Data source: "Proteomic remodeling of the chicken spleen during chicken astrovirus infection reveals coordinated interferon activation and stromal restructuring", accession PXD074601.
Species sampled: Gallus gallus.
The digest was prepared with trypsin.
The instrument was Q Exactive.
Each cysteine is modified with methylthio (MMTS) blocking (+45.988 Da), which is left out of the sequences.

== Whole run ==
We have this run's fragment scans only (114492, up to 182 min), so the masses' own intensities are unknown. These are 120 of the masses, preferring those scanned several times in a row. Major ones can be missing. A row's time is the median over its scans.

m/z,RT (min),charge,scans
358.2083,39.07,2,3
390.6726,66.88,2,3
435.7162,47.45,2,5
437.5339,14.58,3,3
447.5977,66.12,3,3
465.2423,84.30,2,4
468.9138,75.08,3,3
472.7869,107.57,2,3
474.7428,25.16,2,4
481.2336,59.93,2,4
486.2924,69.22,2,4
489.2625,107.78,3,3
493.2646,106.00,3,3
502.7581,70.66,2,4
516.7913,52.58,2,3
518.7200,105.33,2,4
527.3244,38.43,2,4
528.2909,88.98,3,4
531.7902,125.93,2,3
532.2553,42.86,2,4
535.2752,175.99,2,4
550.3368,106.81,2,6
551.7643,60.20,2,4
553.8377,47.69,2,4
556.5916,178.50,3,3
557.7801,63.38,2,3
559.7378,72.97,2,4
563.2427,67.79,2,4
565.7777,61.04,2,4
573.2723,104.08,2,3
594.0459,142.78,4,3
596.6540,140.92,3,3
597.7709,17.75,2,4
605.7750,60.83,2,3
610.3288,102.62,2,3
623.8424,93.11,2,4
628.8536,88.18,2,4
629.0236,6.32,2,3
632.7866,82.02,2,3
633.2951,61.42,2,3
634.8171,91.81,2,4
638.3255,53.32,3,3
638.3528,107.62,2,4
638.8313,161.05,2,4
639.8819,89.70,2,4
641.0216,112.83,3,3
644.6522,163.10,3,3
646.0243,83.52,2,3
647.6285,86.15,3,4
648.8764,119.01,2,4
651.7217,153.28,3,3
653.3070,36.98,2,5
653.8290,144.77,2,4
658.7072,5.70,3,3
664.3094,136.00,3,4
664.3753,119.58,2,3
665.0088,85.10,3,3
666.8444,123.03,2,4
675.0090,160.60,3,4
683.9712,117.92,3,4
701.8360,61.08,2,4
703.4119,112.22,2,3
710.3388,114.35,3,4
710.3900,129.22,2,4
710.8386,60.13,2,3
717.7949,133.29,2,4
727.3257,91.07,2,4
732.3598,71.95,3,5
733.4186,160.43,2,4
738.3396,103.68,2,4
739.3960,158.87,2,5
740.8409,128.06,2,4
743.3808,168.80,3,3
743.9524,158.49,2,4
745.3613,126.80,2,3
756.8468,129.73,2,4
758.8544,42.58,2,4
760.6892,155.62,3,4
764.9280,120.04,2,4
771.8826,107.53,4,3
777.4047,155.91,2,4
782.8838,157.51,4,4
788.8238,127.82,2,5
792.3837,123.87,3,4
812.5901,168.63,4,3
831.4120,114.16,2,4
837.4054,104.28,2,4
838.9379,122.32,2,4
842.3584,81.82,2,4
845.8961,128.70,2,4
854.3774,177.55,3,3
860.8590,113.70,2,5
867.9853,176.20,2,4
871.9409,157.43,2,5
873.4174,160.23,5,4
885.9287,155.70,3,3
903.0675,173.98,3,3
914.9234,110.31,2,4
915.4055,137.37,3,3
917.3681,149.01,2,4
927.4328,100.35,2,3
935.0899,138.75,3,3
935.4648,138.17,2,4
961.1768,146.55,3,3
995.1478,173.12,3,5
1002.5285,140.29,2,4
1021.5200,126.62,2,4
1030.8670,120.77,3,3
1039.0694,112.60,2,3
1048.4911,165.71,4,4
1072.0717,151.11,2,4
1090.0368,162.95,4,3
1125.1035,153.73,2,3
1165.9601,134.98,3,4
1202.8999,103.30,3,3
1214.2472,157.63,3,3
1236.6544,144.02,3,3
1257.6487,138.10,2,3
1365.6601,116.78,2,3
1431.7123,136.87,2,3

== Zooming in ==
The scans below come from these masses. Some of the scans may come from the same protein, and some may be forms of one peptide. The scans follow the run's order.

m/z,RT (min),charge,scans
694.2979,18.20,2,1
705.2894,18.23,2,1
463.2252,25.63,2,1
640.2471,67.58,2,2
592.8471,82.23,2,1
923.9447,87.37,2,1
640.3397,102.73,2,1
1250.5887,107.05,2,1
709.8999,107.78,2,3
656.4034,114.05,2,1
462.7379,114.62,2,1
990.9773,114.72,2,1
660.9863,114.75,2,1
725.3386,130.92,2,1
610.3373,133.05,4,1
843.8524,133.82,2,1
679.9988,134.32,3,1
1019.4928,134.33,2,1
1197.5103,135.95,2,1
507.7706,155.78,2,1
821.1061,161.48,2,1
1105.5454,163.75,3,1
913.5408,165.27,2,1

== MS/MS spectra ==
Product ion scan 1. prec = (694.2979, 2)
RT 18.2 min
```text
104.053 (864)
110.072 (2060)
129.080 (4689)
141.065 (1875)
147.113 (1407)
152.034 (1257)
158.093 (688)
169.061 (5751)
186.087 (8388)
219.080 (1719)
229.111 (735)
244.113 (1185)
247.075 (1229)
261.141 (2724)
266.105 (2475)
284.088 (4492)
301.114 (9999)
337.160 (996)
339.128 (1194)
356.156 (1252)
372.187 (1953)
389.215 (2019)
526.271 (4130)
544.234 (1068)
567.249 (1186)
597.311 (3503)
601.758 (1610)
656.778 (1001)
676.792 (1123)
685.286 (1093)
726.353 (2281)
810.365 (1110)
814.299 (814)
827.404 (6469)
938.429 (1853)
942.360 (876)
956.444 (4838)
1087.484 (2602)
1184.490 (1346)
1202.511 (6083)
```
Annotation: 104.053 immonium M; 110.072 immonium H; 147.113 y1; 158.093 a2; 169.061 b2-17; 186.087 b2; 219.080 internal DM-28; 247.075 internal DM; 284.088 b3-17; 301.114 b3; 337.160 internal AHQ; 372.187 y3-17; 389.215 y3; 526.271 y4; 597.311 y5; 601.758 y10^2+; 656.778 y11-18^2+; 726.353 y6; 827.404 y7; 938.429 y8-18; 956.444 y8; 1087.484 y9; 1184.490 y10-18; 1202.511 y10
First choice: GQDMETEAHQNK
ID confidence: 0.99
From: Uncharacterized protein (RCJMB04_11p16, Q5ZKB0)

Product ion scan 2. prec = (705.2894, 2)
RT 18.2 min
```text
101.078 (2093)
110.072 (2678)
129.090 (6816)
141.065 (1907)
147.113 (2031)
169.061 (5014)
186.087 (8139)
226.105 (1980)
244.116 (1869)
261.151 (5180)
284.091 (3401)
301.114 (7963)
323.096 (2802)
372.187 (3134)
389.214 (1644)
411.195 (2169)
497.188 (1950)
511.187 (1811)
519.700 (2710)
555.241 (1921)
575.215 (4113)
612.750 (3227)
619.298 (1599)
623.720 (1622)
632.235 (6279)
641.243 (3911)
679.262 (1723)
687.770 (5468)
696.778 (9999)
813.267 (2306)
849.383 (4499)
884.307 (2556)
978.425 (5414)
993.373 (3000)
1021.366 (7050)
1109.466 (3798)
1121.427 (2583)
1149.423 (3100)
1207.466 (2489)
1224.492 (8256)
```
Relative to scan 1, the neutral mass is about 21.98 Da heavier. Shared peaks include scan 1's b2, b3, y1 and y3. Shifted by that mass, divided by the ion's charge: scan 1's y7 to 849.383, y8 to 978.425, y9 to 1109.466, y10 to 1224.492, y10^2+ to 612.750.
Annotation: 110.072 immonium H; 147.113 y1; 169.061 b2-17; 186.087 b2; 284.091 b3-17; 301.114 b3; 372.187 y3-17; 389.214 y3; 511.187 b9^2+; 555.241 y9^2+; 575.215 b10^2+; 612.750 y10^2+; 623.720 b11-17^2+; 632.235 b11^2+; 696.778 precursor-17^2+; 813.267 b7; 849.383 y7; 884.307 b8; 978.425 y8; 993.373 a9; 1021.366 b9; 1109.466 y9; 1121.427 a10; 1149.423 b10; 1207.466 y10-17; 1224.492 y10
First choice: GQDMETEAHQNK with a sodium ion in place of a proton (+21.982 Da) (unlocalised)
ID confidence: 0.90
From: Uncharacterized protein (RCJMB04_11p16, Q5ZKB0)

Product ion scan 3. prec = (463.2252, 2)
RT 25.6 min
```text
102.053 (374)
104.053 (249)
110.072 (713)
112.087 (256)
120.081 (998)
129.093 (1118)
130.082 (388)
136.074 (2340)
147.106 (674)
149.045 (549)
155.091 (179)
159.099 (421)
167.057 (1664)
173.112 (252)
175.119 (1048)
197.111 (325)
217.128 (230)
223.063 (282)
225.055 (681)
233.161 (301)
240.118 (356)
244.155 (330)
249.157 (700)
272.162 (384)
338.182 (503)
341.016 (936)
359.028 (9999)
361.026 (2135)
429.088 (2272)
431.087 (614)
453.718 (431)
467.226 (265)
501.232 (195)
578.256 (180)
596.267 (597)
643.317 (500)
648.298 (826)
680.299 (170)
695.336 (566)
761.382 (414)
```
Annotation: 102.053 immonium E; 112.087 immonium R-17; 136.074 immonium Y; 175.119 y1; 338.182 y2; 453.718 precursor-18^2+; 467.226 y3; 578.256 y4-18; 596.267 y4; 695.336 y5
First choice: QTVEEYR at M+1
ID confidence: 0.90
From: pre-rRNA 2'-O-ribose RNA methyltransferase FTSJ3 (FTSJ3, Q5ZKM1)

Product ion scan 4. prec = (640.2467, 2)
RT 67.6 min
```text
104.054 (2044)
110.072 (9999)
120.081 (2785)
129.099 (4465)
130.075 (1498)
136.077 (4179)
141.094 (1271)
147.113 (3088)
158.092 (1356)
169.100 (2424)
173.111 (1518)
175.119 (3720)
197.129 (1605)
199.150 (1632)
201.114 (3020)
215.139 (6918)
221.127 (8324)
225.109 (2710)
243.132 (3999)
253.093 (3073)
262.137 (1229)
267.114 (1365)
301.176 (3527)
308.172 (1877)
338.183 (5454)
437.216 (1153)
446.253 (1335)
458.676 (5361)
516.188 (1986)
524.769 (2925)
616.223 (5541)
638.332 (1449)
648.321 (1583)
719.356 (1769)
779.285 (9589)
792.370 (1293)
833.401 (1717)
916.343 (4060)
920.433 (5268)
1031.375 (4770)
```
Annotation: 110.072 immonium H; 120.081 immonium F; 136.077 immonium Y; 158.092 y1-17; 175.119 y1; 221.127 a2; 253.093 internal DH; 338.183 y2; 458.676 y6^2+; 516.188 y7^2+; 616.223 y4; 779.285 y5; 916.343 y6; 1031.375 y7
First choice: TFDHYCEYR
ID confidence: 0.99
From: Dynein heavy chain, cytosolic (DYNC1H1, F1NKL4)

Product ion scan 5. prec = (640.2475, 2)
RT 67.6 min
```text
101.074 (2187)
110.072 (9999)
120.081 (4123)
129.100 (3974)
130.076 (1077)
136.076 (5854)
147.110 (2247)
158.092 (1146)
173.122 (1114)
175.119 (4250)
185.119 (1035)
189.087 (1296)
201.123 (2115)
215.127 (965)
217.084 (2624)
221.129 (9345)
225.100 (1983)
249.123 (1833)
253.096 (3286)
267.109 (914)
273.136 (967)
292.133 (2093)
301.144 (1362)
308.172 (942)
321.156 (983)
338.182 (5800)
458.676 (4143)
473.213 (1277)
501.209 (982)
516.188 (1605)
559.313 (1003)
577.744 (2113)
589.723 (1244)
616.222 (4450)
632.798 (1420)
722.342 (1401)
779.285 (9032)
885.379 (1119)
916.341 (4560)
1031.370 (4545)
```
The same precursor as scan 4 and at about the same time. Recurring here: that scan's y1, y2, y4, y5, y6, y6^2+, y7 and y7^2+.
Annotation: 110.072 immonium H; 120.081 immonium F; 136.076 immonium Y; 158.092 y1-17; 175.119 y1; 221.129 a2; 249.123 b2; 321.156 y2-17; 338.182 y2; 458.676 y6^2+; 473.213 a4; 501.209 b4; 516.188 y7^2+; 589.723 y8^2+; 616.222 y4; 779.285 y5; 916.341 y6; 1031.370 y7
First choice: TFDHYCEYR
ID confidence: 0.99
From: Dynein heavy chain, cytosolic (DYNC1H1, F1NKL4)

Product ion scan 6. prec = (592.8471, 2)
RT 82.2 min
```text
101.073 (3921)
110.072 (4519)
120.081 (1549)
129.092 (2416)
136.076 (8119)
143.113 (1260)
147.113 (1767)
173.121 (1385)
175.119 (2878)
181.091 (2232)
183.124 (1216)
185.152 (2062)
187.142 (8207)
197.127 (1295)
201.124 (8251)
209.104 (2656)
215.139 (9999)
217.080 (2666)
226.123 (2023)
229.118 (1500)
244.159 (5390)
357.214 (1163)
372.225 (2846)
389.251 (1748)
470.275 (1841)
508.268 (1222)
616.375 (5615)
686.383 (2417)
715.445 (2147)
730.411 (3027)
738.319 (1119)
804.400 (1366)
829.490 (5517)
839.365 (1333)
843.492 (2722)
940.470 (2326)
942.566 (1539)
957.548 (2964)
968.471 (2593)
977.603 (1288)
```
Annotation: 147.113 y1; 215.139 a2; 616.375 y6; 730.411 y7; 843.492 y8; 942.566 y9
First choice: EIVLNTASLPK
ID confidence: 0.65
From: Dynein heavy chain, cytosolic (DYNC1H1, F1NKL4), if the peptide is right
Looks chimeric with: DLQNVNITLR (2+), giving 175.119 y1; 229.118 b2; 389.251 y3; 715.445 y6; 829.490 y7; 957.548 y8

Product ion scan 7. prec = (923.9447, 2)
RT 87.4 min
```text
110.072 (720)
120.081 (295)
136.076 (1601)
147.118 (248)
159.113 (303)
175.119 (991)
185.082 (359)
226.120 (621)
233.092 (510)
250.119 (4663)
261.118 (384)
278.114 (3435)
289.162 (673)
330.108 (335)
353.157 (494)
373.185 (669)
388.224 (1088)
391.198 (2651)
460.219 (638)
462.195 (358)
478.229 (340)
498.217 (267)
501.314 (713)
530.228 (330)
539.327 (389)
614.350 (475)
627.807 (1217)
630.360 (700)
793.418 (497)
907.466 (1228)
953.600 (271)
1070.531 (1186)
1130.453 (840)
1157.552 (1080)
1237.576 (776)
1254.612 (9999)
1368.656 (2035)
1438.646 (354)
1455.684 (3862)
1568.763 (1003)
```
Annotation: 136.076 immonium Y; 175.119 y1; 250.119 a2; 278.114 b2; 289.162 y2; 373.185 b3-18; 388.224 y3; 391.198 b3; 460.219 b4-18; 462.195 internal NPSY; 478.229 b4; 501.314 y4; 627.807 y10^2+; 630.360 y5; 793.418 y6; 907.466 y7; 1070.531 y8; 1157.552 y9; 1237.576 y10-17; 1254.612 y10; 1368.656 y11; 1438.646 y12-17; 1455.684 y12; 1568.763 y13
First choice: NYLSNPSYNYEIVNR at M+1
ID confidence: 0.99
From: Dynein heavy chain, cytosolic (DYNC1H1, F1NKL4)

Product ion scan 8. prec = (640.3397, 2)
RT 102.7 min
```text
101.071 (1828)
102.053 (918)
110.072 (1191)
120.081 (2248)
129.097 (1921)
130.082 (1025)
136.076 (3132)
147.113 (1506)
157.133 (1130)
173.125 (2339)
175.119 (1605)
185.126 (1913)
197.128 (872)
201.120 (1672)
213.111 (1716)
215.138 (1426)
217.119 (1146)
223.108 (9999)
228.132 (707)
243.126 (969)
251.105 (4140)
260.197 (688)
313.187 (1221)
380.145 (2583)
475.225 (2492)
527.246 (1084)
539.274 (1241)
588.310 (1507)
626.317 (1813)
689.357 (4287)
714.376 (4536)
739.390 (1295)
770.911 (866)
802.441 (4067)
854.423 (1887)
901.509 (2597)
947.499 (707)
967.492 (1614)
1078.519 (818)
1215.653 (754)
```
Annotation: 101.071 immonium Q; 136.076 immonium Y; 147.113 y1; 157.133 a2; 260.197 y2; 313.187 b3; 539.274 y9-18^2+; 967.492 y8; 1078.519 y9-17
First choice: IAQLNYADMLK
ID confidence: 0.90
From: Dynein heavy chain, cytosolic (DYNC1H1, F1NKL4)

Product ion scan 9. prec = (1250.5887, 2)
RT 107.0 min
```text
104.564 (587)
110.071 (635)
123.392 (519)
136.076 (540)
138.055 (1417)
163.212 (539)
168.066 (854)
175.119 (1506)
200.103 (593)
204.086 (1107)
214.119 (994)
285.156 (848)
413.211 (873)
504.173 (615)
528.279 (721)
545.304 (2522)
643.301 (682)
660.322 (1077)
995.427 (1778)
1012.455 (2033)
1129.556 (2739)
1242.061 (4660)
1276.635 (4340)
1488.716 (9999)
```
Annotation: 110.071 immonium H; 136.076 immonium Y; 175.119 y1; 200.103 internal AQ; 214.119 b2; 285.156 b3; 413.211 b4; 528.279 y4-17; 545.304 y4; 643.301 y5-17; 660.322 y5; 995.427 b9-17; 1012.455 b9; 1129.556 y9; 1242.061 precursor-17^2+; 1276.635 y10; 1488.716 y12
First choice: NVAQYNANHPDFPMQIDQLER
ID confidence: 0.90
From: Dynein heavy chain, cytosolic (DYNC1H1, F1NKL4)

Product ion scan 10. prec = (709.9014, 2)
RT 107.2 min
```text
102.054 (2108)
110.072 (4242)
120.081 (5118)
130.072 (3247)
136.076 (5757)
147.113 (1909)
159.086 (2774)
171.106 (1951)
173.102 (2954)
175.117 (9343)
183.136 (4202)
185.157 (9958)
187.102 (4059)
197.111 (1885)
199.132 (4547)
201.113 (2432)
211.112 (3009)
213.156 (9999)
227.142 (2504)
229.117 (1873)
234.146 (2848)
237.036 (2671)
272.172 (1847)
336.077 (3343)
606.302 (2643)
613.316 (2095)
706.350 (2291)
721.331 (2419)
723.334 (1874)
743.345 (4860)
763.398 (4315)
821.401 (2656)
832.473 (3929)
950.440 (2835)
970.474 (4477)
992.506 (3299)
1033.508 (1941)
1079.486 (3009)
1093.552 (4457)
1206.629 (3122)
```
Annotation: 147.113 y1; 213.156 b2; 234.146 y2; 763.398 y7; 992.506 y9; 1093.552 y10; 1206.629 y11
First choice: VLLTTQGIDMISK
ID confidence: 0.99
From: Dynein heavy chain, cytosolic (DYNC1H1, F1NKL4)

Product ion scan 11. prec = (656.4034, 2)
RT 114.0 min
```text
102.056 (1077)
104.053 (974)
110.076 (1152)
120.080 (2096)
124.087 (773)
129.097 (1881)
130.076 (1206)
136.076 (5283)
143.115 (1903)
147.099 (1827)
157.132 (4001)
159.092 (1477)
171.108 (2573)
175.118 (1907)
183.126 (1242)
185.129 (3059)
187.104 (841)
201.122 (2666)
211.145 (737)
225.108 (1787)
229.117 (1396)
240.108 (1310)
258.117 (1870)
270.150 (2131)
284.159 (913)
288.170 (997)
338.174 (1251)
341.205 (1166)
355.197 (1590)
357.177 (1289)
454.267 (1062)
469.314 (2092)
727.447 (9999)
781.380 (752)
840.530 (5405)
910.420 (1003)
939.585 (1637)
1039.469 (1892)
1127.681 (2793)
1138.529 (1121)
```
Annotation: 157.132 a2; 175.118 y1; 185.129 b2; 355.197 b4-18; 454.267 b5-18; 727.447 y6; 840.530 y7; 1127.681 y10
First choice: AISTVLPITQLR
ID confidence: 0.90
From: Dynein heavy chain, cytosolic (DYNC1H1, F1NKL4)

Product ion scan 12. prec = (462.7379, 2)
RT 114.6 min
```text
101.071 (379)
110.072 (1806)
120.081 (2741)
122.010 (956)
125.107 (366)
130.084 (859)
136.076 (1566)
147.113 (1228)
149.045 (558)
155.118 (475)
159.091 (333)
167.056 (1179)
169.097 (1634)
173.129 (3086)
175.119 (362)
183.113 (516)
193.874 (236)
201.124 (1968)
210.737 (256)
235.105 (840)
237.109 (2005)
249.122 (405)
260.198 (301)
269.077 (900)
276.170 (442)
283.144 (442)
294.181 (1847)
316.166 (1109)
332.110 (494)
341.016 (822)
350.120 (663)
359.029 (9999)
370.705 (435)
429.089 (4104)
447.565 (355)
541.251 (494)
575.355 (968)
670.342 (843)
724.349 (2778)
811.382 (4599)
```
Annotation: 120.081 immonium F; 130.084 y1-17; 147.113 y1; 173.129 a2; 183.113 b2-18; 201.124 b2; 276.170 y2-18; 294.181 y2; 316.166 internal PAF; 332.110 b3-18; 350.120 b3; 575.355 y5; 724.349 y6; 811.382 y7
First choice: LSCLPAFK
ID confidence: 0.99
From: Dynein heavy chain, cytosolic (DYNC1H1, F1NKL4)

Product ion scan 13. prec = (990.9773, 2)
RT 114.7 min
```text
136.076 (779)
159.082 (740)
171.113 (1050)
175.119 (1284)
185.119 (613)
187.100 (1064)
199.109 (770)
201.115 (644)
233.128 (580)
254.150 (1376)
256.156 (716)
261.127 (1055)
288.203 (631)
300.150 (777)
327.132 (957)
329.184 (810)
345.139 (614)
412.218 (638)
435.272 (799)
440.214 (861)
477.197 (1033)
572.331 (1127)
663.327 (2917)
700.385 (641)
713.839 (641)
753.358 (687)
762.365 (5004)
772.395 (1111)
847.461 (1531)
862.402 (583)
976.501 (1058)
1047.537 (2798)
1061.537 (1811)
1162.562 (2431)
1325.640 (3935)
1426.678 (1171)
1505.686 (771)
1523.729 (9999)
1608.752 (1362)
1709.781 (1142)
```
Annotation: 136.076 immonium Y; 171.113 internal IG; 175.119 y1; 199.109 internal PT; 254.150 b3-18; 288.203 y2; 329.184 b4; 435.272 y3; 440.214 b5-18; 477.197 internal PTYD; 572.331 y4; 663.327 y10^2+; 700.385 y5; 713.839 y11^2+; 753.358 y12-18^2+; 762.365 y12^2+; 847.461 y6; 976.501 y7; 1047.537 y8; 1162.562 y9; 1325.640 y10; 1426.678 y11; 1523.729 y12; 1709.781 y14
First choice: GTIGEPTYDAEFQHFLR
ID confidence: 0.99
From: Dynein heavy chain, cytosolic (DYNC1H1, F1NKL4)

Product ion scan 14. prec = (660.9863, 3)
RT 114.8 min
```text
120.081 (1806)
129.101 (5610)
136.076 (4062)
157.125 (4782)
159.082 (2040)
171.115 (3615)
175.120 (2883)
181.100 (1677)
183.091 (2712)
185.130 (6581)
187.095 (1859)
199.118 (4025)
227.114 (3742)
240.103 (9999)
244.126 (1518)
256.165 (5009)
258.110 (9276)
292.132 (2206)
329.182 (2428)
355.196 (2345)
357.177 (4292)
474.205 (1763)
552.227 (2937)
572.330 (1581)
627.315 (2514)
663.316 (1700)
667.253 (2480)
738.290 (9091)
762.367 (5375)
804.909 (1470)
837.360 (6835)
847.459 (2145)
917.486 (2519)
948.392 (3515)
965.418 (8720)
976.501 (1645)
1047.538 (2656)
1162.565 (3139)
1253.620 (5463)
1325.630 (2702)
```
Same neutral mass as scan 13, in a different charge state and at about the same time. Recurring here: that scan's y4, y6, y7, y8, y9, y10, y10^2+ and y12^2+.
Annotation: 120.081 immonium F; 136.076 immonium Y; 175.120 y1; 329.182 b4; 572.330 y4; 663.316 y10^2+; 762.367 y12^2+; 847.459 y6; 976.501 y7; 1047.538 y8; 1162.565 y9; 1325.630 y10
First choice: GTIGEPTYDAEFQHFLR
ID confidence: 0.99
From: Dynein heavy chain, cytosolic (DYNC1H1, F1NKL4)

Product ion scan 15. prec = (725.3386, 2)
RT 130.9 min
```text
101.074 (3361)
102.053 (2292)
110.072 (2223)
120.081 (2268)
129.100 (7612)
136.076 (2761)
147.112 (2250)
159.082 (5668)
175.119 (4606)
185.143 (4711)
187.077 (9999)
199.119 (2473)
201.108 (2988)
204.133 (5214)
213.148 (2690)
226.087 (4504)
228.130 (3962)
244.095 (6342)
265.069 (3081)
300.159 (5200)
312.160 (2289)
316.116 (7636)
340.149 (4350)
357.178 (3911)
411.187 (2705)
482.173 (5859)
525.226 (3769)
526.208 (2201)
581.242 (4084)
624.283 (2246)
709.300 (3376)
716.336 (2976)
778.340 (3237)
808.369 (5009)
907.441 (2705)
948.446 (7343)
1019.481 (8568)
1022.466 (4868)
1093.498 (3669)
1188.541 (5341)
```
Annotation: 147.112 y1; 204.133 y2; 244.095 b2; 340.149 b3-17; 357.178 b3; 411.187 b4-17; 482.173 y4; 525.226 b5-18; 526.208 b5-17; 581.242 y5; 709.300 y6; 716.336 precursor-18^2+; 808.369 y7; 907.441 y8; 1022.466 y9; 1093.498 y10
First choice: QDLADVVQVCEGK
ID confidence: 0.99
From: Dynein heavy chain, cytosolic (DYNC1H1, F1NKL4)
Looks chimeric with: DAEIAGLMEDLDR (2+), giving 175.119 y1; 316.116 b3; 778.340 y6; 948.446 y8; 1019.481 y9

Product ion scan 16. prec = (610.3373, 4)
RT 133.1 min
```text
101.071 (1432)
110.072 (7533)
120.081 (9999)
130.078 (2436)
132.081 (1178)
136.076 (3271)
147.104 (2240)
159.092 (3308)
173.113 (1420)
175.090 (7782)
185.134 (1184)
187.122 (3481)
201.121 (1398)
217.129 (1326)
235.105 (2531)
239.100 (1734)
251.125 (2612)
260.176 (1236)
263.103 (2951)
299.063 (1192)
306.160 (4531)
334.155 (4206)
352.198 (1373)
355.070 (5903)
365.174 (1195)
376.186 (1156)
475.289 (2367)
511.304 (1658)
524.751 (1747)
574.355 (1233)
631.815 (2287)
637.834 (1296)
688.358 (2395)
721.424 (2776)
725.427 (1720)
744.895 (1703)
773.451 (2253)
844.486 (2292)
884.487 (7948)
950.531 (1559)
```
Annotation: 101.071 immonium Q; 110.072 immonium H; 159.092 immonium W; 352.198 b3; 511.304 y4; 631.815 b11^2+; 688.358 b12^2+; 725.427 y6; 744.895 b13^2+; 950.531 y8
First choice: TLHTTASNWLHLIPQTLNHLK
ID confidence: 0.90
From: Dynein heavy chain, cytosolic (DYNC1H1, F1NKL4)
Looks chimeric with: FWYFVSQLK (2+), giving 334.155 b2; 475.289 y4; 574.355 y5; 721.424 y6; 884.487 y7

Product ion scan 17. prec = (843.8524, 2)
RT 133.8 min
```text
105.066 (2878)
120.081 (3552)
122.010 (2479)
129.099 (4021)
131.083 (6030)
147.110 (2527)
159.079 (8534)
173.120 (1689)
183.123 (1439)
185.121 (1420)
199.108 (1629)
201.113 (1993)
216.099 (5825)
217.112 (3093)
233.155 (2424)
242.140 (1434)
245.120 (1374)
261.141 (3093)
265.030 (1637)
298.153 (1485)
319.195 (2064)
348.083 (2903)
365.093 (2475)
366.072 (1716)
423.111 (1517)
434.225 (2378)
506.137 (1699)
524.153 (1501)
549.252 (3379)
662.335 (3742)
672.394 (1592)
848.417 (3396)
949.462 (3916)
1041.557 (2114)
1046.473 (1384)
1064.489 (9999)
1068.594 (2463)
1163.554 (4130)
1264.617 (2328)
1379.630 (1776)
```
Annotation: 131.083 a2; 159.079 b2; 265.030 internal CD; 319.195 y3; 434.225 y4; 506.137 b5-18; 524.153 b5; 549.252 y5; 662.335 y6; 848.417 y7; 949.462 y8; 1046.473 y9-18; 1064.489 y9; 1163.554 y10; 1264.617 y11; 1379.630 y12
First choice: SACDTVDTWLDDTAK
ID confidence: 0.99
From: Dynein heavy chain, cytosolic (DYNC1H1, F1NKL4)

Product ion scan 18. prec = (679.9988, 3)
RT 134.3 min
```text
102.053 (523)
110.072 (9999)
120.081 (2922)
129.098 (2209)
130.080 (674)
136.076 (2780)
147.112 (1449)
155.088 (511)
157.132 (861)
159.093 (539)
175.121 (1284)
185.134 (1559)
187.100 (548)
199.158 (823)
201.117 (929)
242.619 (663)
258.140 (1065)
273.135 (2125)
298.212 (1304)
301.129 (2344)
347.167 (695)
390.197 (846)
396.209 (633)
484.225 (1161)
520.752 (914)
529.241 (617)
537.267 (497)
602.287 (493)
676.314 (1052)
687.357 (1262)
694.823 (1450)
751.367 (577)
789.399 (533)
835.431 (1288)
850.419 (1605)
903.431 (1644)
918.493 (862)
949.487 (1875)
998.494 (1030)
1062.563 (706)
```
Annotation: 110.072 immonium H; 120.081 immonium F; 136.076 immonium Y; 147.112 y1; 273.135 a2; 301.129 b2; 390.197 y3; 396.209 b3-18; 520.752 b8^2+; 529.241 b4; 537.267 y4; 602.287 b9^2+; 676.314 b5; 694.823 b11^2+; 751.367 b12^2+; 789.399 b6; 835.431 y7; 903.431 b7; 998.494 y8
First choice: HYLDFINHYANLFNEK
ID confidence: 0.99
From: Dynein heavy chain, cytosolic (DYNC1H1, F1NKL4)

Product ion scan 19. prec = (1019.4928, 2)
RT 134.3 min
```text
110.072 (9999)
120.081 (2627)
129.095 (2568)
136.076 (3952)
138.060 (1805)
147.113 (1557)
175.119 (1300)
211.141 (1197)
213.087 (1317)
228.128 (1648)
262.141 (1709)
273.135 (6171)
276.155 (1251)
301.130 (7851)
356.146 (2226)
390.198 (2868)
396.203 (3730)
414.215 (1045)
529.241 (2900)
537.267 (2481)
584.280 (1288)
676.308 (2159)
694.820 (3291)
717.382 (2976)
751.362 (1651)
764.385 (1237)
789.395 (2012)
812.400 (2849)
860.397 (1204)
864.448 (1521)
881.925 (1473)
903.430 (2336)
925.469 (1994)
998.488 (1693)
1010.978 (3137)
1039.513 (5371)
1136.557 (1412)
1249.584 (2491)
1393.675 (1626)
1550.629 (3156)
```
The same neutral mass as scan 18, at another charge and at about the same time. Recurring here: that scan's b6, b7, b11^2+, b12^2+, y1, y3, y4 and y8.
Annotation: 110.072 immonium H; 120.081 immonium F; 136.076 immonium Y; 147.113 y1; 273.135 a2; 276.155 y2; 301.130 b2; 390.198 y3; 396.203 b3-18; 414.215 b3; 529.241 b4; 537.267 y4; 676.308 b5; 694.820 b11^2+; 751.362 b12^2+; 764.385 y6; 789.395 b6; 881.925 b14^2+; 903.430 b7; 998.488 y8; 1010.978 precursor-17^2+; 1249.584 y10
First choice: HYLDFINHYANLFNEK
ID confidence: 0.99
From: Dynein heavy chain, cytosolic (DYNC1H1, F1NKL4)

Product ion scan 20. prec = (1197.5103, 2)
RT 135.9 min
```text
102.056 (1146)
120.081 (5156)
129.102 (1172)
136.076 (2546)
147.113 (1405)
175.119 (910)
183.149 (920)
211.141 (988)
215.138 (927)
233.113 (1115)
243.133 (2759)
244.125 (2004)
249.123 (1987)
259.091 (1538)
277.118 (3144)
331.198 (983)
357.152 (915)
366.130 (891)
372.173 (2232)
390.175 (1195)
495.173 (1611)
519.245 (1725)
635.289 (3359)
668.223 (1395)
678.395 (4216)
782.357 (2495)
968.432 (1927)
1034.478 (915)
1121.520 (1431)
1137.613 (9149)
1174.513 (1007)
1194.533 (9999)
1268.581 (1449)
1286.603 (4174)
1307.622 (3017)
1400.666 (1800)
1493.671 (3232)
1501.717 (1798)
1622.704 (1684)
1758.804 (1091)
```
Annotation: 102.056 immonium E; 120.081 immonium F; 129.102 y1-18; 136.076 immonium Y; 147.113 y1; 635.289 y5; 782.357 y6; 968.432 y7; 1194.533 y9; 1307.622 y10; 1493.671 y12; 1622.704 y13
First choice: YSFNEEEGELPEWFTEEEK at M+2
ID confidence: 0.80
Next best: YSFN(+0.98)EEEGELPEWFTEEEK at M+1 (confidence 0.10)
Either deamidation, or the instrument picked a heavier isotope.
From: pre-rRNA 2'-O-ribose RNA methyltransferase FTSJ3 (FTSJ3, Q5ZKM1)

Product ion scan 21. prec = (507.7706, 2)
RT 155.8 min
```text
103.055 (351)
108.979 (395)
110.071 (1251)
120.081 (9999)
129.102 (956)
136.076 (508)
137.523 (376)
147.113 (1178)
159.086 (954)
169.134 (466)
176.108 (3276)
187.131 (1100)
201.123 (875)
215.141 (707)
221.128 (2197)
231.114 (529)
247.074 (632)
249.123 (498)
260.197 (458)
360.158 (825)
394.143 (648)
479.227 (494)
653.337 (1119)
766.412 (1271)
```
Annotation: 120.081 immonium F; 129.102 y1-18; 147.113 y1; 215.141 internal TL; 221.128 a2; 231.114 b2-18; 247.074 internal MD; 249.123 b2; 260.197 y2; 360.158 internal LMD; 394.143 internal MDF; 653.337 y5; 766.412 y6
First choice: FTLMDFLK
ID confidence: 0.80
From: pre-rRNA 2'-O-ribose RNA methyltransferase FTSJ3 (FTSJ3, Q5ZKM1), if the peptide is right

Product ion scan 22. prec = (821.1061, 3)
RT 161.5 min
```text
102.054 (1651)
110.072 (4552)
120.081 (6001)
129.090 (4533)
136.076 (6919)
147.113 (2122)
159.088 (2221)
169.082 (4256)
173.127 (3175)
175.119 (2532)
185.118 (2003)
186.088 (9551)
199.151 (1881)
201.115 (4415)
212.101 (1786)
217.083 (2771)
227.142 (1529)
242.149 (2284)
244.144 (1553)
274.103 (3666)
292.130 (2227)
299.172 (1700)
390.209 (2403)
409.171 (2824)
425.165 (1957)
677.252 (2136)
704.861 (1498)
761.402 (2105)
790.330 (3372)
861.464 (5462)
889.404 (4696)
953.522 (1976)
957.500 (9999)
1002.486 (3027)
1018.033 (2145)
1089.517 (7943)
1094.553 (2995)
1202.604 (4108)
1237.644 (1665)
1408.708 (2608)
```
Annotation: 102.054 immonium E; 110.072 immonium H; 175.119 y1; 186.088 b2; 299.172 b3; 390.209 y3; 704.861 y12^2+; 761.402 y13^2+; 861.464 y15^2+; 953.522 y17^2+; 957.500 y8; 1018.033 y18^2+; 1094.553 y9; 1237.644 b12-17; 1408.708 y12
First choice: GQIQEAISLINSLHPELLDTNR
ID confidence: 0.99
From: Glucose-induced degradation protein 8 homolog (GID8, Q5ZKQ7)

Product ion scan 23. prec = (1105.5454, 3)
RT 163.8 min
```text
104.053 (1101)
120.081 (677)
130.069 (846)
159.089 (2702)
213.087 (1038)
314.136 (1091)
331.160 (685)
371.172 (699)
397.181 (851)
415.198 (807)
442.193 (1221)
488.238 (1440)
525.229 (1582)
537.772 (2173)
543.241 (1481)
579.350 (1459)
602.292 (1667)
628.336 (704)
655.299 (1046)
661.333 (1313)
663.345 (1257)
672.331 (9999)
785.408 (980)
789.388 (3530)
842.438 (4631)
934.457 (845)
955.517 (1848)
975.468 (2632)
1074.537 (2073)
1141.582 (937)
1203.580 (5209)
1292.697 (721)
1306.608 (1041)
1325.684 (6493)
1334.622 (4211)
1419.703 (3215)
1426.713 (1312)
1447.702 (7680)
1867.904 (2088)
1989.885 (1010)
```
Annotation: 104.053 immonium M; 120.081 immonium F; 130.069 y2-17^2+; 159.089 immonium W; 213.087 internal PD; 314.136 internal PDT; 331.160 internal TQT; 371.172 internal PSW; 397.181 b3-18; 415.198 internal WVE; 442.193 internal PDTQ; 488.238 b7^2+; 537.772 b8^2+; 543.241 internal PDTQT; 602.292 b9^2+; 655.299 y6-17; 661.333 b5; 663.345 y12^2+; 672.331 y6; 785.408 y7; 789.388 b6; 842.438 y8; 934.457 y17^2+; 955.517 y9; 975.468 b7; 1074.537 b8; 1203.580 b9; 1325.684 y12; 1334.622 b10; 1419.703 a11; 1447.702 b11; 1867.904 y17
First choice: REEFVQWVEMLPDTQTPSWLGLPNNAEK
ID confidence: 0.99
From: Dynein heavy chain, cytosolic (DYNC1H1, F1NKL4)

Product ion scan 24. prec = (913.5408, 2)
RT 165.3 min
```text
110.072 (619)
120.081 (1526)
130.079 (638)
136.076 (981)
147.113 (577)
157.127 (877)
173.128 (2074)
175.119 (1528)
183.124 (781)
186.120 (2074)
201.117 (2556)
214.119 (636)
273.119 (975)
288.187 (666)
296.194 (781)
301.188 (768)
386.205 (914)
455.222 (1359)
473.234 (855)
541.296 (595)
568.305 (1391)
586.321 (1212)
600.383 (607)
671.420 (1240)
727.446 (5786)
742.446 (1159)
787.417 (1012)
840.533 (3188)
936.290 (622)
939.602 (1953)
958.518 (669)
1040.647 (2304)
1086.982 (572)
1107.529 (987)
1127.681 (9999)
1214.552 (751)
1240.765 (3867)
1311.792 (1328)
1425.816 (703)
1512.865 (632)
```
Compared with scan 11, this peptide measures about 514.27 Da heavier. Recurring here: that scan's y1, y6, y7 and y10.
Annotation: 173.128 a2; 175.119 y1; 273.119 internal SNA; 296.194 b3-18; 386.205 internal LSNA; 568.305 b6-18; 586.321 b6; 727.446 y6; 840.533 y7; 939.602 y8; 1040.647 y9; 1127.681 y10; 1240.765 y11; 1311.792 y12; 1512.865 y14
First choice: LSLSNAISTVLPITQLR
ID confidence: 0.99
From: Dynein heavy chain, cytosolic (DYNC1H1, F1NKL4)

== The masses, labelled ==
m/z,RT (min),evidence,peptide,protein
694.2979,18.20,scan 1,GQDMETEAHQNK,Uncharacterized protein (Q5ZKB0)
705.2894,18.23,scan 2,"GQDMETEAHQNK and a sodium ion in place of a proton (+21.982 Da), position not fixed by the fragments",Uncharacterized protein (Q5ZKB0)
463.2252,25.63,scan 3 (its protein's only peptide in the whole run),QTVEEYR at M+1,FTSJ3 (rests on one peptide)
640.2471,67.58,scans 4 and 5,TFDHYCEYR,DYNC1H1
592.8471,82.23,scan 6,EIVLNTASLPK (uncertain),"DYNC1H1, if the peptide is right"
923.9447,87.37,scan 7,NYLSNPSYNYEIVNR at M+1,DYNC1H1
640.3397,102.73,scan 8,IAQLNYADMLK,DYNC1H1
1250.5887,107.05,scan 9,NVAQYNANHPDFPMQIDQLER,DYNC1H1
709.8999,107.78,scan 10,VLLTTQGIDMISK,DYNC1H1
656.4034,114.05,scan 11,AISTVLPITQLR,DYNC1H1
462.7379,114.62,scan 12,LSCLPAFK,DYNC1H1
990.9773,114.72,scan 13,GTIGEPTYDAEFQHFLR,DYNC1H1
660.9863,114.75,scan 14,GTIGEPTYDAEFQHFLR,DYNC1H1
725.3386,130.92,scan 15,QDLADVVQVCEGK,DYNC1H1
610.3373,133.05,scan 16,TLHTTASNWLHLIPQTLNHLK,DYNC1H1
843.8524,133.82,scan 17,SACDTVDTWLDDTAK,DYNC1H1
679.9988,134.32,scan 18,HYLDFINHYANLFNEK,DYNC1H1
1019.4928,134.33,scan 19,HYLDFINHYANLFNEK,DYNC1H1
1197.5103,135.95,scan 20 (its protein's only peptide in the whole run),YSFNEEEGELPEWFTEEEK at M+2 (uncertain),FTSJ3 (rests on one peptide)
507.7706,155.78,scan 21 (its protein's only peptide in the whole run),FTLMDFLK (uncertain),"FTSJ3, if the peptide is right (rests on one peptide)"
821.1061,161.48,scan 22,GQIQEAISLINSLHPELLDTNR,GID8
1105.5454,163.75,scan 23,REEFVQWVEMLPDTQTPSWLGLPNNAEK,DYNC1H1
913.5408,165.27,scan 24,LSLSNAISTVLPITQLR,DYNC1H1

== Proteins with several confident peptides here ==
- Scans 3 and 20: 2 peptides of pre-rRNA 2'-O-ribose RNA methyltransferase FTSJ3 (FTSJ3, Q5ZKM1). These scans cover residues 679-697 and 709-715 of its 832 residues. Scan 21 may belong here too.
- Scans 4, 5, 7, 8, 9, 10, 11, 12, 13, 14, 15, 16, 17, 18, 19, 23 and 24: 14 peptides of Dynein heavy chain, cytosolic (DYNC1H1, F1NKL4). These scans cover residues 2474-2494, 2640-2648, 3181-3196, 3376-3390, 3403-3413, 3900-3916, 3944-3951, 4220-4234, 4308-4348, 4385-4405, 4435-4447 and 4581-4597 of its 4652 residues. Scan 6 may belong here too.